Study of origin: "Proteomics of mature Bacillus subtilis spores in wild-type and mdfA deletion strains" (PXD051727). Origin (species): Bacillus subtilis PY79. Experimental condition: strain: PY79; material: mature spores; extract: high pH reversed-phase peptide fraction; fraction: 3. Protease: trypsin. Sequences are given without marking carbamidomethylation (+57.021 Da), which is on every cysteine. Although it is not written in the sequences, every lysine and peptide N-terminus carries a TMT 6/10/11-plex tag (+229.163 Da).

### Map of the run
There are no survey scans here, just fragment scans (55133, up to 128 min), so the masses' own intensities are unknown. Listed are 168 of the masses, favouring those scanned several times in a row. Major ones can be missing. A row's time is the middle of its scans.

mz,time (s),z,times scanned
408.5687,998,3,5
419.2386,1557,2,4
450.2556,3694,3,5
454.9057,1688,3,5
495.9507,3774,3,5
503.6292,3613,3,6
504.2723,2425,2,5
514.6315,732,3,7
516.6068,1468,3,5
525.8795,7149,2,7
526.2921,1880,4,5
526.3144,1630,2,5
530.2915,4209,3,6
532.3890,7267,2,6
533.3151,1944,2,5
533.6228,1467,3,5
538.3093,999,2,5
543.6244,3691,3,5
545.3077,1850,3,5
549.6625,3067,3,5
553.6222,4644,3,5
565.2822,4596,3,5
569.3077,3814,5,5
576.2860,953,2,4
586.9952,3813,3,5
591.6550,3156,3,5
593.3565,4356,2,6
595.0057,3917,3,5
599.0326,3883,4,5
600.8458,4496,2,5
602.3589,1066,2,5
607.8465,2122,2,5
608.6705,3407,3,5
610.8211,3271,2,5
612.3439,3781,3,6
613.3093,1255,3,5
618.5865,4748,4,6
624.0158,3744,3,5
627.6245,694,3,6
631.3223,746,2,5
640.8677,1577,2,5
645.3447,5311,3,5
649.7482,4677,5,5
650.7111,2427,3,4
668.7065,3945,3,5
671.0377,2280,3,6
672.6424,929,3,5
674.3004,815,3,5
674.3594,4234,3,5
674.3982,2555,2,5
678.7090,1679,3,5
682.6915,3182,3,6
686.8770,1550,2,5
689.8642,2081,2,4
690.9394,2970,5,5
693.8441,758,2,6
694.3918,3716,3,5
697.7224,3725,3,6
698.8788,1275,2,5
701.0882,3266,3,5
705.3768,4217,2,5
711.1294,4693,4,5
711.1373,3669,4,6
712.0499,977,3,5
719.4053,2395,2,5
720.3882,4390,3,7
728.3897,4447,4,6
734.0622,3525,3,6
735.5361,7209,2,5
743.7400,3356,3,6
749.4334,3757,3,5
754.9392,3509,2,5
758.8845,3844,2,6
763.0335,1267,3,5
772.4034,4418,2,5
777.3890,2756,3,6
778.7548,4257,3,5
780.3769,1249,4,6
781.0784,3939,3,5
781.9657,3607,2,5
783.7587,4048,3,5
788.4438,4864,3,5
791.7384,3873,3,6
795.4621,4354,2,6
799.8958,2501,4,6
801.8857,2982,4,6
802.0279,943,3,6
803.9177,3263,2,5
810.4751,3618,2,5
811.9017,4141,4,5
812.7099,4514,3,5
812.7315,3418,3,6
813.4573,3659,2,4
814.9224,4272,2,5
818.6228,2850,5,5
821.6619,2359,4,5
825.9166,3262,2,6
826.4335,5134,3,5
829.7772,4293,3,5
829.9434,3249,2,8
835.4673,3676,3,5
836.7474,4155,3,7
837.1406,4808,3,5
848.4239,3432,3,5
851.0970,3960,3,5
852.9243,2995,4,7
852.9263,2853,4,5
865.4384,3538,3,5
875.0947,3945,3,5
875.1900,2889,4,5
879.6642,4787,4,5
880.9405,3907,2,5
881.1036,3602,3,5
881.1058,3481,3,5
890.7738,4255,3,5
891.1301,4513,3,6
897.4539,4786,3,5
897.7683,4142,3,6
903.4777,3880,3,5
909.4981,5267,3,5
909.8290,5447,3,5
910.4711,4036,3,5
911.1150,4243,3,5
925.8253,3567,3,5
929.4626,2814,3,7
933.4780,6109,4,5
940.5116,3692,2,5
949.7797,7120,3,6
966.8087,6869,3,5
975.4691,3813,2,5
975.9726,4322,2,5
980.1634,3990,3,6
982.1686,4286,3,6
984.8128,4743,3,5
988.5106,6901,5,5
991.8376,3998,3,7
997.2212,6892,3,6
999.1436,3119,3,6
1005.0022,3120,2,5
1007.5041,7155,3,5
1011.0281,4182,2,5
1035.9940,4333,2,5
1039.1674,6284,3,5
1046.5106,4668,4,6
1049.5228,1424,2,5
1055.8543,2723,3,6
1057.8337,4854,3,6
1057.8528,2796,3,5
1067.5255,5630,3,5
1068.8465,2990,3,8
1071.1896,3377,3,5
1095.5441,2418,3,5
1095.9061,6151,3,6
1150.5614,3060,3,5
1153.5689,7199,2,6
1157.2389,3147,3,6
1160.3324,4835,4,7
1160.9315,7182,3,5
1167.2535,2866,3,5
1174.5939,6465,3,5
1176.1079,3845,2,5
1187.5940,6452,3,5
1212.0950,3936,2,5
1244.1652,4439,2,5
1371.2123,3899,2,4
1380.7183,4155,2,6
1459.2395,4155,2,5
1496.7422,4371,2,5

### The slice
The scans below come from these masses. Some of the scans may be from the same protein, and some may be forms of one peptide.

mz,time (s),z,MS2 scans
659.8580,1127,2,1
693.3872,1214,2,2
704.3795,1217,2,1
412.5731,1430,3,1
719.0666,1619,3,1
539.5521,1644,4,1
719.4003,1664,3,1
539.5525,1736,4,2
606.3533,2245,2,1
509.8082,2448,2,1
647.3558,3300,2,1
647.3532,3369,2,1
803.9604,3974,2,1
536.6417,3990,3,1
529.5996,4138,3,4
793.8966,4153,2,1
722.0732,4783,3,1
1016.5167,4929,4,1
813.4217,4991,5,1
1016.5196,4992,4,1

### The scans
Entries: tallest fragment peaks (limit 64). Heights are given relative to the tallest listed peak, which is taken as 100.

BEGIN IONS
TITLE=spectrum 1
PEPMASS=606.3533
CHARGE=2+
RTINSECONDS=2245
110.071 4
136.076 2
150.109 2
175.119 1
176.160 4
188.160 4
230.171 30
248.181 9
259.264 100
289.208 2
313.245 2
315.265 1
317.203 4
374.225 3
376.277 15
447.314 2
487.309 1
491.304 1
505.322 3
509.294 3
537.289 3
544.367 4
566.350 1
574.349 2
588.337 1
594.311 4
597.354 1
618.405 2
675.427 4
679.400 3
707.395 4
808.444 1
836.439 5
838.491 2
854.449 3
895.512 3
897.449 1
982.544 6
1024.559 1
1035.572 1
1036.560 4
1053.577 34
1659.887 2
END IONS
Match: SGYGLEK [99%]
From: Imidazolonepropionase (hutI, P42084)
Assignments:
376.277	y1
505.322	y2
618.405	y3
675.427	y4
838.491	y5
895.512	y6
317.203	b1
374.225	b2
537.289	b3
594.311	b4
707.395	b5
836.439	b6
487.309	y2-H2O
289.208	a1
509.294	a3
679.400	a5
808.444	a6
597.354	prec-H2O²⁺
136.076	Imm-Y
230.171	tag ion

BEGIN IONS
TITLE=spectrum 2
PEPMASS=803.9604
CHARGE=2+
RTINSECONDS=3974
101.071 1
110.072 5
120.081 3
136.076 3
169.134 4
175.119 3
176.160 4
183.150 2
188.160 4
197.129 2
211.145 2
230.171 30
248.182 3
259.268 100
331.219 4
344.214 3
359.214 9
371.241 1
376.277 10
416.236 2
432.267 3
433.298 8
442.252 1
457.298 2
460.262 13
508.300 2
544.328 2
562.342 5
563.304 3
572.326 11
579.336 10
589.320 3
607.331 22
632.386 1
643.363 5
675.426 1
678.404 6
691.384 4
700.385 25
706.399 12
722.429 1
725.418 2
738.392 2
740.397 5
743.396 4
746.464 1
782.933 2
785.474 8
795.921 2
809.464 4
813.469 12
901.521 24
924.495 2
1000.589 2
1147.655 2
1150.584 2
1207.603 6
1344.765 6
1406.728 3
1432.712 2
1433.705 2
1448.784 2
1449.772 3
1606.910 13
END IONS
Match: ETFVPLEEGK [99%]
From: Cysteine--tRNA ligase (cysS, Q06752)
Assignments:
376.277	y1
433.298	y2
562.342	y3
691.384	y4
901.521	y6
1000.589	y7
1147.655	y8
359.214	b1
460.262	b2
607.331	b3
706.399	b4
544.328	y3-H2O
442.252	b2-H2O
589.320	b3-H2O
331.219	a1
432.267	a2
579.336	a3
678.404	a4
1606.910	prec
120.081	Imm-F
230.171	tag ion

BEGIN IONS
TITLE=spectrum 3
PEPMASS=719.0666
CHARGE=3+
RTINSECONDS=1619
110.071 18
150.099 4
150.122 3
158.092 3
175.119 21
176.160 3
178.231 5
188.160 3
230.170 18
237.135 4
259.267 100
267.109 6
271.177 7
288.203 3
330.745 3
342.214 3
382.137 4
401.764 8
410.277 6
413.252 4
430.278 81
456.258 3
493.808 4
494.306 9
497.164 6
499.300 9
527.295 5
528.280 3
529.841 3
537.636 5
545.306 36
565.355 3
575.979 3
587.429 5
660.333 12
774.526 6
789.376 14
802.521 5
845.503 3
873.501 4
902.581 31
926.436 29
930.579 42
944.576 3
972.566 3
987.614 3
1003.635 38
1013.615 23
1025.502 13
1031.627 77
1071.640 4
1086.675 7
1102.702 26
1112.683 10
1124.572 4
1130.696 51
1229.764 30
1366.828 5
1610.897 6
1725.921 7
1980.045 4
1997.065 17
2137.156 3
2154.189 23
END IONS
Match: KTNQTVVHEDN(+0.98)AAIR [99%]
From: Large ribosomal subunit protein uL30 (rpmD, P19947)
Assignments:
175.119	y1
288.203	y2
430.278	y4
545.306	y5
660.333	y6
789.376	y7
926.436	y8
1025.502	y9
1124.572	y10
587.429	b1
802.521	b3
401.764	b3²⁺
930.579	b4
1031.627	b5
1130.696	b6
1229.764	b7
1366.828	b8
1610.897	b10
1725.921	b11
158.092	y1-NH3
271.177	y2-NH3
342.214	y3-NH3
413.252	y4-NH3
528.280	y5-NH3
1013.615	b5-H2O
1112.683	b6-H2O
774.526	a3
902.581	a4
1003.635	a5
1102.702	a6
237.135	internal-VH
267.109	internal-HE
382.137	internal-HED
497.164	internal-HEDN(+0.98)
110.071	Imm-H
230.170	tag ion

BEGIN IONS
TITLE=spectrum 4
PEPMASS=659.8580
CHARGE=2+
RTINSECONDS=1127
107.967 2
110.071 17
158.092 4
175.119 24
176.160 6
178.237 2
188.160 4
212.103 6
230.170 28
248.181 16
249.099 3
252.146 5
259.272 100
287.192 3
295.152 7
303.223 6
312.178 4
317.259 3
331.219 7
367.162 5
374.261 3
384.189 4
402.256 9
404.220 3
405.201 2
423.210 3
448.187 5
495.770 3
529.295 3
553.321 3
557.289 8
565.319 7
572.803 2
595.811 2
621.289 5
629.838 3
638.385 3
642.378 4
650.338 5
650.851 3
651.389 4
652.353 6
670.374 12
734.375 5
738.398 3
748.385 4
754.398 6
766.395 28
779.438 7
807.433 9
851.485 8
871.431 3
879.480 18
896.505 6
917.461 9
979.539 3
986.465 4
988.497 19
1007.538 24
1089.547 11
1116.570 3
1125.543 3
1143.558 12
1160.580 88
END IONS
Match: TAYSNLQHR [99%]
From: Cysteine--tRNA ligase (cysS, Q06752)
Assignments:
175.119	y1
312.178	y2
553.321	y4
754.398	y6
917.461	y7
988.497	y8
331.219	b1
402.256	b2
565.319	b3
652.353	b4
766.395	b5
879.480	b6
1007.538	b7
572.803	b8²⁺
158.092	y1-NH3
295.152	y2-NH3
423.210	y3-NH3
650.338	y5-NH3
748.385	b5-H2O
303.223	a1
374.261	a2
738.398	a5
851.485	a6
979.539	a7
650.851	prec-H2O²⁺
110.071	Imm-H
230.170	tag ion

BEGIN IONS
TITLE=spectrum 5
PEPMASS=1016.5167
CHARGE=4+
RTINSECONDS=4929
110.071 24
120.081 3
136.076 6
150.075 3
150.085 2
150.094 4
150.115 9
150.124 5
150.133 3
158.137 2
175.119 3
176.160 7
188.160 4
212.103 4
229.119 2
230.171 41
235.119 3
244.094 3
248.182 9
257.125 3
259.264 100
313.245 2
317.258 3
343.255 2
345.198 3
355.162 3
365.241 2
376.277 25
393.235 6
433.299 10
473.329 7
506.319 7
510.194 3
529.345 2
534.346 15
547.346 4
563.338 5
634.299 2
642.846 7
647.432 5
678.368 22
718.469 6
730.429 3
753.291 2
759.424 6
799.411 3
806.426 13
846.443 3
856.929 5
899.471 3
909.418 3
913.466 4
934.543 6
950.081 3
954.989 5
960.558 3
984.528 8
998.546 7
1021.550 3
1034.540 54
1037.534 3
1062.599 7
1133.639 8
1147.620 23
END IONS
Match: YLGDQIDIHAGGQDLTFPHHENEIAQSEALTGK [99%]
From: Cysteine--tRNA ligase (cysS, Q06752)
Assignments:
376.277	y1
433.299	y2
534.346	y3
647.432	y4
718.469	y5
934.543	y7
1062.599	y8
1133.639	y9
393.235	b1
506.319	b2
563.338	b3
678.368	b4
806.426	b5
1034.540	b7
1147.620	b8
642.846	b9²⁺
799.411	b13²⁺
856.929	b14²⁺
913.466	b15²⁺
1037.534	b17²⁺
954.989	b16-H2O²⁺
365.241	a1
229.119	internal-ID
235.119	internal-PH
244.094	internal-DQ
510.194	internal-HENE
110.071	Imm-H
120.081	Imm-F
136.076	Imm-Y
230.171	tag ion

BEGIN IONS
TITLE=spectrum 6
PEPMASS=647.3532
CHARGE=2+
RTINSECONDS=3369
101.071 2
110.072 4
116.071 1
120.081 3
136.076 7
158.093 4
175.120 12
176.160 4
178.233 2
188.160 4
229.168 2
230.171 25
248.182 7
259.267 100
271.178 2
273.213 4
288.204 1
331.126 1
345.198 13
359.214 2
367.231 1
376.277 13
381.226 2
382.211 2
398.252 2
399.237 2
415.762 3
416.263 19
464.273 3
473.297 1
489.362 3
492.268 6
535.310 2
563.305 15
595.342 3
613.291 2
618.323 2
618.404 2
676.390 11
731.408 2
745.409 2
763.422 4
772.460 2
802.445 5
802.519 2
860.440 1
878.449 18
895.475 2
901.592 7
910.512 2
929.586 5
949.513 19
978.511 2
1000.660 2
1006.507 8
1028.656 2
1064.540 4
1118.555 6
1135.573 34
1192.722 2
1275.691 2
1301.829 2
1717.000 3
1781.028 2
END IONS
Match: DFALSDQIR [99%]
From: Cysteine--tRNA ligase (cysS, Q06752)
Assignments:
175.120	y1
288.204	y2
416.263	y3
618.323	y5
731.408	y6
802.445	y7
949.513	y8
345.198	b1
492.268	b2
563.305	b3
676.390	b4
763.422	b5
878.449	b6
1006.507	b7
158.093	y1-NH3
271.178	y2-NH3
398.252	y3-H2O
399.237	y3-NH3
745.409	b5-H2O
860.440	b6-H2O
464.273	a2
535.310	a3
978.511	a7
331.126	internal-SDQ
101.071	Imm-Q
120.081	Imm-F
230.171	tag ion

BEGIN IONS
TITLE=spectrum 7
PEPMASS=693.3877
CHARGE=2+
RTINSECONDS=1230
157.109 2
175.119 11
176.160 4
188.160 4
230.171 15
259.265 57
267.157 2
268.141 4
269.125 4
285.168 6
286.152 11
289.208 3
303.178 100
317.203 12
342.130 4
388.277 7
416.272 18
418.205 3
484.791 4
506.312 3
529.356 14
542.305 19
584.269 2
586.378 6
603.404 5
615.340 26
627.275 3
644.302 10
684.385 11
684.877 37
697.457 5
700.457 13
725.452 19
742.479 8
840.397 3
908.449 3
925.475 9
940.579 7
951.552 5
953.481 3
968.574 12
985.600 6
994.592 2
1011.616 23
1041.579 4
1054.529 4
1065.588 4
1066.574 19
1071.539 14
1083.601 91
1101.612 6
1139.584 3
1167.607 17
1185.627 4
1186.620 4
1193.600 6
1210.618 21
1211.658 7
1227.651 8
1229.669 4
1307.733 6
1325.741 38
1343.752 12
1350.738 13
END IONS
Match: SVIGRPEDQR [99%]
From: Large ribosomal subunit protein uL30 (rpmD, P19947)
Assignments:
175.119	y1
303.178	y2
418.205	y3
644.302	y5
317.203	b1
416.272	b2
529.356	b3
586.378	b4
742.479	b5
968.574	b7
484.791	b7²⁺
1083.601	b8
542.305	b8²⁺
1211.658	b9
157.109	y1-H2O
285.168	y2-H2O
286.152	y2-NH3
627.275	y5-NH3
840.397	y7-NH3
953.481	y8-NH3
725.452	b5-NH3
951.552	b7-NH3
1065.588	b8-H2O
1066.574	b8-NH3
289.208	a1
388.277	a2
940.579	a7
684.385	prec-H2O²⁺
684.877	prec-NH3²⁺
342.130	internal-PED
230.171	tag ion

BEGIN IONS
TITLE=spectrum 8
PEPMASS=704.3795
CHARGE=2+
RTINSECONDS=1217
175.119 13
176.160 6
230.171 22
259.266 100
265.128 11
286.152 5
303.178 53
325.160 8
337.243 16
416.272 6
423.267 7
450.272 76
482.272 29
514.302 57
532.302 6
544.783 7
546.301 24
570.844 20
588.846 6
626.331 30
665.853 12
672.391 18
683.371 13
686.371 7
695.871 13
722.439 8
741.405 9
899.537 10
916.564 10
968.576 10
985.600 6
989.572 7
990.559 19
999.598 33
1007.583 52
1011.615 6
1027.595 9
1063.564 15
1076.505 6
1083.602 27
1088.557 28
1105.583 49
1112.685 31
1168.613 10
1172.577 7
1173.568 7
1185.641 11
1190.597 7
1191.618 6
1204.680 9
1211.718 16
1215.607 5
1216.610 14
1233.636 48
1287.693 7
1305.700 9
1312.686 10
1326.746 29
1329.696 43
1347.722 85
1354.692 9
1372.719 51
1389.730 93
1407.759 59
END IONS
Match: SVIGRPEDQR, carrying a sodium ion in place of a proton (+21.982 Da) at an undetermined site [40%]
From: Large ribosomal subunit protein uL30 (rpmD, P19947), if the peptide is right
Assignments:
175.119	y1
303.178	y2
416.272	b2
990.559	b7
1105.583	b8
1233.636	b9
286.152	y2-NH3
1088.557	b8-NH3
544.783	b8-NH3²⁺
1216.610	b9-NH3
695.871	prec-NH3²⁺
1407.759	prec
230.171	tag ion

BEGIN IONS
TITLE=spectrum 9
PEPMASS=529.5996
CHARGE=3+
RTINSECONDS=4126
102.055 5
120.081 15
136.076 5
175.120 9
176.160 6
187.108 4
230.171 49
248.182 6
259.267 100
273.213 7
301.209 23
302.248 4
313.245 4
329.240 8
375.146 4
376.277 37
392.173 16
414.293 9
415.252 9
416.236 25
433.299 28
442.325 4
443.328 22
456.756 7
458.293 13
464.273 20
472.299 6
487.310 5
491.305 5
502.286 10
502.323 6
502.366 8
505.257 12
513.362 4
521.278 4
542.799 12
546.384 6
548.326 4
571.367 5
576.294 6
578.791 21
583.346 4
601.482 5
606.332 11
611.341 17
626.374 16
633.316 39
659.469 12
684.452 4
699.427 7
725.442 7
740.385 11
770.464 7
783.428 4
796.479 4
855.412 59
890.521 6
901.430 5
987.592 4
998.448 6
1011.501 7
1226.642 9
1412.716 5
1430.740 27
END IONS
Match: AYFEDVGALGCR [99%]
From: Cysteine--tRNA ligase (cysS, Q06752)
Assignments:
175.120	y1
392.173	y3
505.257	y4
576.294	y5
633.316	y6
301.209	b1
464.273	b2
611.341	b3
740.385	b4
855.412	b5
1011.501	b7
375.146	y3-NH3
273.213	a1
583.346	a3
102.055	Imm-E
120.081	Imm-F
136.076	Imm-Y
230.171	tag ion

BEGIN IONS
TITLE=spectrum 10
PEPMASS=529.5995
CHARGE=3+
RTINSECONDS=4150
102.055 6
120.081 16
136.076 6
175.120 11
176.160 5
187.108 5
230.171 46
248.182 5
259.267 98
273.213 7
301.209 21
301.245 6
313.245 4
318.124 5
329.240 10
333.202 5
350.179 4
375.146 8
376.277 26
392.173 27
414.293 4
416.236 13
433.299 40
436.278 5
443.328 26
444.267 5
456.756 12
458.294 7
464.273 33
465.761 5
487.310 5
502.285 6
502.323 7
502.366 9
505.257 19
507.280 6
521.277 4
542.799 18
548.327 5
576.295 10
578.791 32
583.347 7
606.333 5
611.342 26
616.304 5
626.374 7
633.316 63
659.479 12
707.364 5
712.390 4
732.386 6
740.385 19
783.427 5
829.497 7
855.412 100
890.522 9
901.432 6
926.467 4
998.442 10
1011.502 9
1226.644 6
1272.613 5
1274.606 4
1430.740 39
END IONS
Same precursor as scan 9 and at about the same time. Shared peaks include that scan's b4, b5, b7, y1, y3, y4, y5 and y6.
Match: AYFEDVGALGCR [99%]
From: Cysteine--tRNA ligase (cysS, Q06752)
Assignments:
175.120	y1
392.173	y3
505.257	y4
576.295	y5
633.316	y6
732.386	y7
301.209	b1
464.273	b2
611.342	b3
740.385	b4
855.412	b5
1011.502	b7
318.124	y2-NH3
375.146	y3-NH3
273.213	a1
436.278	a2
583.347	a3
712.390	a4
102.055	Imm-E
120.081	Imm-F
136.076	Imm-Y
230.171	tag ion

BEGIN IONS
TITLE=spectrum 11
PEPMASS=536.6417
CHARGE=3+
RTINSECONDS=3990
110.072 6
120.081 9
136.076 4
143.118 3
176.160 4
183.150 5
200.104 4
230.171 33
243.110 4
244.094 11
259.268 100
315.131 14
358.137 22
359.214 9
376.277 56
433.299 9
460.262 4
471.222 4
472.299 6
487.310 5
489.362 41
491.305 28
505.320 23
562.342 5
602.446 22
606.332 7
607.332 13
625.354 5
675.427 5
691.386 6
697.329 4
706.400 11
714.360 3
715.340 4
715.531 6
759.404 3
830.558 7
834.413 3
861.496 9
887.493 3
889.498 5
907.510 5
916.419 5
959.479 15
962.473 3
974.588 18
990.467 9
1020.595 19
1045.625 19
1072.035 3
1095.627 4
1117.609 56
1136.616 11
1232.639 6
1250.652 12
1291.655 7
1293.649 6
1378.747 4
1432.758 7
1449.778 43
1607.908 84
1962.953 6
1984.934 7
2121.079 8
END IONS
Match: ETFVPLEEGK as its M+1 isotope [90%]
From: Cysteine--tRNA ligase (cysS, Q06752)
Assignments:
376.277	y1
433.299	y2
562.342	y3
691.386	y4
359.214	b1
460.262	b2
607.332	b3
706.400	b4
120.081	Imm-F
230.171	tag ion

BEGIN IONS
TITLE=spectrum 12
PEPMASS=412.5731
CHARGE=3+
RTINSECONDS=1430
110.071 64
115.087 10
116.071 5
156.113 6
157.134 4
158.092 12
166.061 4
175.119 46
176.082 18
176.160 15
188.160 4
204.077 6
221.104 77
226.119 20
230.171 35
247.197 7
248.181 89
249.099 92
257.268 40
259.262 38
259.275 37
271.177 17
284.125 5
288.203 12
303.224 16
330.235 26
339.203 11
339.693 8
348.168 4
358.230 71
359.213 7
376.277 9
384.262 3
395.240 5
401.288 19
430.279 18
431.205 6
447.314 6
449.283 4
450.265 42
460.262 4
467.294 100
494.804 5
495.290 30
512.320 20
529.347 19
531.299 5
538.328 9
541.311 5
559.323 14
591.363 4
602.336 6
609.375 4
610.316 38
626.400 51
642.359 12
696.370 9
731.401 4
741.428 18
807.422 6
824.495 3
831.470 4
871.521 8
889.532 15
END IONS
Match: QHDPQLLR [99%]
From: Cysteine--tRNA ligase (cysS, Q06752)
Assignments:
175.119	y1
288.203	y2
401.288	y3
529.347	y4
626.400	y5
741.428	y6
358.230	b1
495.290	b2
610.316	b3
531.299	b7²⁺
158.092	y1-NH3
271.177	y2-NH3
384.262	y3-NH3
512.320	y4-NH3
609.375	y5-NH3
330.235	a1
467.294	a2
226.119	internal-PQ
339.203	internal-PQL
110.071	Imm-H
230.171	tag ion

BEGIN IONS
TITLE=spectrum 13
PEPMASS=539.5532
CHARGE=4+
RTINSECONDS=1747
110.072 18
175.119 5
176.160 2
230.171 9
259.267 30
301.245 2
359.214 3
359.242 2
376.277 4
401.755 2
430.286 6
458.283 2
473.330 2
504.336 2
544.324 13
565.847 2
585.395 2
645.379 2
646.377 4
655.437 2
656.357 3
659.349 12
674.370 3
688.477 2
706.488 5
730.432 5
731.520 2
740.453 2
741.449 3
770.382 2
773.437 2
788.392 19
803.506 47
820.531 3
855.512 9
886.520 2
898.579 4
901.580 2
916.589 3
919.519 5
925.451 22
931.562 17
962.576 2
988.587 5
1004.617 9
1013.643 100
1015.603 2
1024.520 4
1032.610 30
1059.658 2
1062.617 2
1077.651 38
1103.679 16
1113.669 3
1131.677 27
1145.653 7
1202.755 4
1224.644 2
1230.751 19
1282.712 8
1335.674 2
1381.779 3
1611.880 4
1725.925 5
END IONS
Match: KTN(+0.98)QTVVHEDNAAIR [95%]
From: Large ribosomal subunit protein uL30 (rpmD, P19947)
Assignments:
175.119	y1
359.242	y3
544.324	y5
659.349	y6
788.392	y7
925.451	y8
1024.520	y9
1224.644	y11
688.477	b2
803.506	b3
931.562	b4
1032.610	b5
1131.677	b6
1230.751	b7
1611.880	b10
1725.925	b11
770.382	y7-H2O
1335.674	y12-NH3
1113.669	b6-H2O
1004.617	a5
1103.679	a6
1202.755	a7
110.072	Imm-H
230.171	tag ion

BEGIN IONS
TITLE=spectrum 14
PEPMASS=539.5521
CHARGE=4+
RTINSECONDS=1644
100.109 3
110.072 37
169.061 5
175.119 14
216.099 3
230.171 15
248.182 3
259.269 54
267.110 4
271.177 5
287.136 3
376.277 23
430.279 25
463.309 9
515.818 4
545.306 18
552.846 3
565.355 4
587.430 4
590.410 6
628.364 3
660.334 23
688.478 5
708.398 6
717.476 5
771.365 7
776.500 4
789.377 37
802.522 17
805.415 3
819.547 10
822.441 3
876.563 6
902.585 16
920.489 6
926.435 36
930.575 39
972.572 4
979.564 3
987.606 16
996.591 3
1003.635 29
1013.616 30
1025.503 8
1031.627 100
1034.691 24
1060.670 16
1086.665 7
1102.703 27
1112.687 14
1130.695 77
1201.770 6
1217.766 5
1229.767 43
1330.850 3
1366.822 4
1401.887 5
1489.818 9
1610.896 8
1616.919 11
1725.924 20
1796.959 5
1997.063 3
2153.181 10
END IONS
Same neutral mass as scan 3, in a different charge state and at about the same time. The peaks in common include scan 3's b11, y1, y4, y5, y6, y7, y8 and y9.
Match: KTNQTVVHEDN(+0.98)AAIR [99%]
From: Large ribosomal subunit protein uL30 (rpmD, P19947)
Assignments:
175.119	y1
430.279	y4
545.306	y5
660.334	y6
789.377	y7
926.435	y8
1025.503	y9
587.430	b1
688.478	b2
802.522	b3
930.575	b4
1031.627	b5
1130.695	b6
1229.767	b7
1366.822	b8
1610.896	b10
1725.924	b11
1796.959	b12
271.177	y2-NH3
771.365	y7-H2O
1013.616	b5-H2O
1112.687	b6-H2O
902.585	a4
1003.635	a5
1102.703	a6
1201.770	a7
216.099	internal-TN
267.110	internal-HE
110.072	Imm-H
230.171	tag ion

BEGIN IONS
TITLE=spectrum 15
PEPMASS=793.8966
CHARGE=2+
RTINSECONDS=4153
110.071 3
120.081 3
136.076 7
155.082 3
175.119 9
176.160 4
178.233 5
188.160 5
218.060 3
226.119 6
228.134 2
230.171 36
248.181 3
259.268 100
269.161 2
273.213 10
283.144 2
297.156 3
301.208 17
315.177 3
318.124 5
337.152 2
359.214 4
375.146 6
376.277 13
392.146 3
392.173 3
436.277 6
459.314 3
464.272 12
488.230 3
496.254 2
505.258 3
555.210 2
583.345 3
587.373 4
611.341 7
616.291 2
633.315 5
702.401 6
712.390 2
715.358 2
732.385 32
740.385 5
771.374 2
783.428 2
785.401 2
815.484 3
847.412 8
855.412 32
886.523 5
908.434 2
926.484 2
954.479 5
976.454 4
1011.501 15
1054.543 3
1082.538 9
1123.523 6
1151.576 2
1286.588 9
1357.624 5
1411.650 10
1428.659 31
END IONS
The same neutral mass as scan 9, in a different charge state and at about the same time. Recurring here: that scan's b3, b4, b5, b7, y1, y3, y4 and y6.
Match: AYFEDVGALGCR [99%]
From: Cysteine--tRNA ligase (cysS, Q06752)
Assignments:
175.119	y1
392.173	y3
505.258	y4
633.315	y6
732.385	y7
847.412	y8
976.454	y9
1123.523	y10
1286.588	y11
301.208	b1
464.272	b2
611.341	b3
740.385	b4
855.412	b5
954.479	b6
1011.501	b7
1082.538	b8
318.124	y2-NH3
375.146	y3-NH3
488.230	y4-NH3
616.291	y6-NH3
715.358	y7-NH3
273.213	a1
436.277	a2
583.345	a3
712.390	a4
926.484	a6
1054.543	a8
218.060	internal-GC
228.134	internal-VGA
392.146	internal-FED
555.210	internal-YFED
120.081	Imm-F
136.076	Imm-Y
230.171	tag ion

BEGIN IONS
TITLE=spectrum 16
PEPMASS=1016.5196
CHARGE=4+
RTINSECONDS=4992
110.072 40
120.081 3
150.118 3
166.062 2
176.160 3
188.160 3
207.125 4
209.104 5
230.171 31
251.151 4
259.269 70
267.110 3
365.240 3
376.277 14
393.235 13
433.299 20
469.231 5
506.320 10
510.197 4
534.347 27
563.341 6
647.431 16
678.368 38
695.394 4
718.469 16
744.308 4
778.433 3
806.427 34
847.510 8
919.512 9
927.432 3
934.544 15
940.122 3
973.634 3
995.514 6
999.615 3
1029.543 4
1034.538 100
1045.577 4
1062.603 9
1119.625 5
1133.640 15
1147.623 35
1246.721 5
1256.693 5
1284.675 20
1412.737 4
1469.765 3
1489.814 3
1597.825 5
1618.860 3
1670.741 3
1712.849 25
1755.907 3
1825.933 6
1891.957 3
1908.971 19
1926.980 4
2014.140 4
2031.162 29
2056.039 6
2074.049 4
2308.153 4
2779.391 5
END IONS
The same precursor as scan 5. Recurring here: scan 5's y1, y2, y3, y4, y5, y7, y8 and y9.
Match: YLGDQIDIHAGGQDLTFPHHENEIAQSEALTGK [99%]
From: Cysteine--tRNA ligase (cysS, Q06752)
Assignments:
376.277	y1
433.299	y2
534.347	y3
647.431	y4
718.469	y5
847.510	y6
934.544	y7
1062.603	y8
1133.640	y9
1246.721	y10
1489.814	y12
1618.860	y13
1755.907	y14
995.514	y16²⁺
2779.391	y24
393.235	b1
506.320	b2
563.341	b3
678.368	b4
806.427	b5
919.512	b6
1034.538	b7
1147.623	b8
1284.675	b9
1412.737	b11
1469.765	b12
1597.825	b13
1712.849	b14
1825.933	b15
1926.980	b16
2074.049	b17
2308.153	b19
1045.577	y8-NH3
1908.971	b16-H2O
2056.039	b17-H2O
365.240	a1
778.433	a5
1119.625	a8
1256.693	a9
209.104	internal-HA
251.151	internal-IH
267.110	internal-HE
510.197	internal-HENE
744.308	internal-PHHENE
110.072	Imm-H
120.081	Imm-F
230.171	tag ion

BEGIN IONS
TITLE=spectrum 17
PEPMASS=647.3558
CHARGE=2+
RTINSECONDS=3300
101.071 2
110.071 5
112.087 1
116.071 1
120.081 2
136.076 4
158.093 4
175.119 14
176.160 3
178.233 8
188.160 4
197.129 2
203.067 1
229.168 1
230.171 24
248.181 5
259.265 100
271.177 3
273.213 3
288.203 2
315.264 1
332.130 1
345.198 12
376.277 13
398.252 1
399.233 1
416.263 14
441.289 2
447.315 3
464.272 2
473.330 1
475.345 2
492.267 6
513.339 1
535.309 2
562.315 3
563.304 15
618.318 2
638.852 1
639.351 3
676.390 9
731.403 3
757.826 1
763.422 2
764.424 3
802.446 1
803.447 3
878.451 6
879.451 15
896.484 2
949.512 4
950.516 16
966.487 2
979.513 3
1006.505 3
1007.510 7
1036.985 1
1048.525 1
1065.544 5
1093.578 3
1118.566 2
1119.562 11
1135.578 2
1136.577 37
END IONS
The same precursor as scan 6. The peaks in common include that scan's b7, y1, y2, y3, y5, y6, y7 and y8.
Match: DFALSDQIR [99%]
From: Cysteine--tRNA ligase (cysS, Q06752)
Assignments:
175.119	y1
288.203	y2
416.263	y3
618.318	y5
731.403	y6
802.446	y7
949.512	y8
345.198	b1
492.267	b2
563.304	b3
676.390	b4
763.422	b5
878.451	b6
1006.505	b7
158.093	y1-NH3
271.177	y2-NH3
398.252	y3-H2O
399.233	y3-NH3
464.272	a2
535.309	a3
101.071	Imm-Q
112.087	Imm-R-NH3
120.081	Imm-F
230.171	tag ion

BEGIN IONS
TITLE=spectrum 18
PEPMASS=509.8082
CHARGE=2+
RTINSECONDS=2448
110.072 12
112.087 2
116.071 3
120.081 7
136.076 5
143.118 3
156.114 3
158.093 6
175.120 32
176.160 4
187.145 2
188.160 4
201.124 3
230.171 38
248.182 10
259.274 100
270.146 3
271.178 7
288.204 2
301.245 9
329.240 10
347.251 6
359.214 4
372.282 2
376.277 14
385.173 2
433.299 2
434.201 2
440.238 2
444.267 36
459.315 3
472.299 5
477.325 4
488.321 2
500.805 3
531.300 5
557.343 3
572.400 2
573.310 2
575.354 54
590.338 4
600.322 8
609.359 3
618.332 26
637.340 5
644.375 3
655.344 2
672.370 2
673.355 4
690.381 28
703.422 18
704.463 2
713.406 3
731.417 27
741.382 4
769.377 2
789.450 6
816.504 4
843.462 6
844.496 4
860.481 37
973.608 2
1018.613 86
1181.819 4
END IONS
Match: VN(+0.98)SSLIR [99%]
From: rRNA adenine N-6-methyltransferase (ermC', P13956)
Assignments:
175.120	y1
288.204	y2
488.321	y4
575.354	y5
690.381	y6
329.240	b1
444.267	b2
531.300	b3
618.332	b4
731.417	b5
844.496	b6
158.093	y1-NH3
271.178	y2-NH3
557.343	y5-H2O
672.370	y6-H2O
673.355	y6-NH3
600.322	b4-H2O
713.406	b5-H2O
301.245	a1
590.338	a4
703.422	a5
816.504	a6
500.805	prec-H2O²⁺
1018.613	prec
112.087	Imm-R-NH3
230.171	tag ion

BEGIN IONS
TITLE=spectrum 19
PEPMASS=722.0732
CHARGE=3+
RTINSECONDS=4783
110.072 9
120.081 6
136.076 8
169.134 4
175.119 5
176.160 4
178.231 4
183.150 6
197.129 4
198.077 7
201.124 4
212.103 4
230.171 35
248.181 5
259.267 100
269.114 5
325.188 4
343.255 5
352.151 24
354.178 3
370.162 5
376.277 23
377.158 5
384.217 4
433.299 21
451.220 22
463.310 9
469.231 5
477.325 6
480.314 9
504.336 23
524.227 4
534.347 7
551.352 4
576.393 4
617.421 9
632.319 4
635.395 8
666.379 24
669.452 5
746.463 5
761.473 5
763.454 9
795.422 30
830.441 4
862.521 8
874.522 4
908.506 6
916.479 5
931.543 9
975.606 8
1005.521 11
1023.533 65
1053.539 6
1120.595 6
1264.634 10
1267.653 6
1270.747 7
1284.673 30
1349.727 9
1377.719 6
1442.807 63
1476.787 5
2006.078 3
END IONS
Match: IHADEIDPLGGAELAGK [99%]
From: Imidazolonepropionase (hutI, P42084)
Assignments:
376.277	y1
433.299	y2
504.336	y3
617.421	y4
746.463	y5
874.522	y7
931.543	y8
343.255	b1
480.314	b2
551.352	b3
666.379	b4
795.422	b5
908.506	b6
1023.533	b7
1120.595	b8
1005.521	b7-H2O
325.188	internal-PLGG
110.072	Imm-H
230.171	tag ion

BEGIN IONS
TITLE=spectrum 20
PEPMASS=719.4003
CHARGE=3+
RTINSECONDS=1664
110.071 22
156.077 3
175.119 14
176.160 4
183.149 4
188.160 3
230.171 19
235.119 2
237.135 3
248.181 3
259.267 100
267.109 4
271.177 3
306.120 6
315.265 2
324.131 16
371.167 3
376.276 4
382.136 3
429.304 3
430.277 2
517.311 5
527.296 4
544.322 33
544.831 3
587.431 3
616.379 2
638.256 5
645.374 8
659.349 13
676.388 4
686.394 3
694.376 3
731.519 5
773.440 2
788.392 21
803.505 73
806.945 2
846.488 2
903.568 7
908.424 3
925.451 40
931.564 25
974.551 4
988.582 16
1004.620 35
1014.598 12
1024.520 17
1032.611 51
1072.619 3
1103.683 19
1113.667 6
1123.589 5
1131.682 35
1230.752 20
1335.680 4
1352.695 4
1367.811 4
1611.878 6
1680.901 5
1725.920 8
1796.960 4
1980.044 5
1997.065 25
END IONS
Match: KTN(+0.98)QTVVHEDNAAIR as its M+1 isotope [90%]
From: Large ribosomal subunit protein uL30 (rpmD, P19947)
Assignments:
175.119	y1
430.277	y4
544.322	y5
659.349	y6
788.392	y7
925.451	y8
1024.520	y9
1123.589	y10
1352.695	y12
587.431	b1
803.505	b3
931.564	b4
1032.611	b5
1131.682	b6
1230.752	b7
1367.811	b8
1611.878	b10
1725.920	b11
1796.960	b12
271.177	y2-NH3
527.296	y5-NH3
908.424	y8-NH3
1335.680	y12-NH3
1014.598	b5-H2O
1113.667	b6-H2O
903.568	a4
1004.620	a5
1103.683	a6
237.135	internal-VH
267.109	internal-HE
382.136	internal-HED
110.071	Imm-H
230.171	tag ion

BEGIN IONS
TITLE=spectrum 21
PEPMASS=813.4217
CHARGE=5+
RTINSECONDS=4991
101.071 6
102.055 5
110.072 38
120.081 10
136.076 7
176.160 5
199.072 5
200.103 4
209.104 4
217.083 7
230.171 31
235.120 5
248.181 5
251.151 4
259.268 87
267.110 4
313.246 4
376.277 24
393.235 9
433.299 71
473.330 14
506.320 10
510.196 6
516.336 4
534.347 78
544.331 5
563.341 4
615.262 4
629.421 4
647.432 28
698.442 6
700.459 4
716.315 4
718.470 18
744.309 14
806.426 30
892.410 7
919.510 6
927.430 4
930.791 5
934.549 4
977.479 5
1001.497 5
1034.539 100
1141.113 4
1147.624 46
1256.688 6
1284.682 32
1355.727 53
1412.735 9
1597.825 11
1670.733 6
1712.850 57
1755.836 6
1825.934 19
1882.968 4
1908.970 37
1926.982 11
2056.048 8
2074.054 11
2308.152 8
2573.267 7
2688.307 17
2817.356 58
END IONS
The same neutral mass as scan 16, in a different charge state and at about the same time. The peaks in common include scan 16's b17, b19, y1, y2, y3, y4, y5 and y7.
Match: YLGDQIDIHAGGQDLTFPHHENEIAQSEALTGK [90%]
From: Cysteine--tRNA ligase (cysS, Q06752)
Assignments:
376.277	y1
433.299	y2
534.347	y3
647.432	y4
718.470	y5
934.549	y7
393.235	b1
506.320	b2
563.341	b3
806.426	b5
919.510	b6
1034.539	b7
1147.624	b8
1284.682	b9
1355.727	b10
1412.735	b11
1597.825	b13
1712.850	b14
1825.934	b15
1926.982	b16
2074.054	b17
2308.152	b19
2688.307	b22
2817.356	b23
977.479	b24³⁺
516.336	y3-H2O
629.421	y4-H2O
700.459	y5-H2O
1908.970	b16-H2O
2056.048	b17-H2O
1256.688	a9
199.072	internal-SE-H2O
200.103	internal-AQ
209.104	internal-HA
217.083	internal-SE
235.120	internal-PH
251.151	internal-IH
267.110	internal-HE
510.196	internal-HENE
615.262	internal-PHHEN
744.309	internal-PHHENE
101.071	Imm-Q
102.055	Imm-E
110.072	Imm-H
120.081	Imm-F
136.076	Imm-Y
230.171	tag ion

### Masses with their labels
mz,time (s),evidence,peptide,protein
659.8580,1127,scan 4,TAYSNLQHR,cysS
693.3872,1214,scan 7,SVIGRPEDQR,rpmD
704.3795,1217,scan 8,SVIGRPEDQR + a sodium ion in place of a proton (+21.982 Da) (site open) (only a guess),"rpmD, if the peptide is right"
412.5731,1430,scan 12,QHDPQLLR,cysS
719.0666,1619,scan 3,KTNQTVVHEDN(+0.98)AAIR,rpmD
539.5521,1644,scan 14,KTNQTVVHEDN(+0.98)AAIR,rpmD
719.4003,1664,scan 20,KTN(+0.98)QTVVHEDNAAIR as its M+1 isotope,rpmD
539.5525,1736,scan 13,KTN(+0.98)QTVVHEDNAAIR,rpmD
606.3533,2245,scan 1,SGYGLEK,hutI
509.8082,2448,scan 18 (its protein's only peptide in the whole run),VN(+0.98)SSLIR,ermC' (rests on one peptide)
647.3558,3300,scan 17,DFALSDQIR,cysS
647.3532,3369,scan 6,DFALSDQIR,cysS
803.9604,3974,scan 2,ETFVPLEEGK,cysS
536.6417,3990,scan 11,ETFVPLEEGK as its M+1 isotope,cysS
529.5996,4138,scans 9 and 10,AYFEDVGALGCR,cysS
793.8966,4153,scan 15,AYFEDVGALGCR,cysS
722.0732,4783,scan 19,IHADEIDPLGGAELAGK,hutI
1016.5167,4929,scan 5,YLGDQIDIHAGGQDLTFPHHENEIAQSEALTGK,cysS
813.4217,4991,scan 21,YLGDQIDIHAGGQDLTFPHHENEIAQSEALTGK,cysS
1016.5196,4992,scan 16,YLGDQIDIHAGGQDLTFPHHENEIAQSEALTGK,cysS

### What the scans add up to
- Scans 1 and 19: 2 peptides of Imidazolonepropionase (hutI, P42084). These scans cover residues 150-156 and 248-264 of its 421 residues.
- Scans 2, 4, 5, 6, 9, 10, 11, 12, 15, 16, 17 and 21: 6 peptides of Cysteine--tRNA ligase (cysS, Q06752). These scans cover residues 14-23, 96-107, 216-248, 283-290, 321-329 and 435-443 of its 466 residues.
- Scans 3, 7, 13, 14 and 20: 2 peptides of Large ribosomal subunit protein uL30 (rpmD, P19947). These scans cover residues 11-20 and 30-44 of its 59 residues. Scan 8 may belong here too.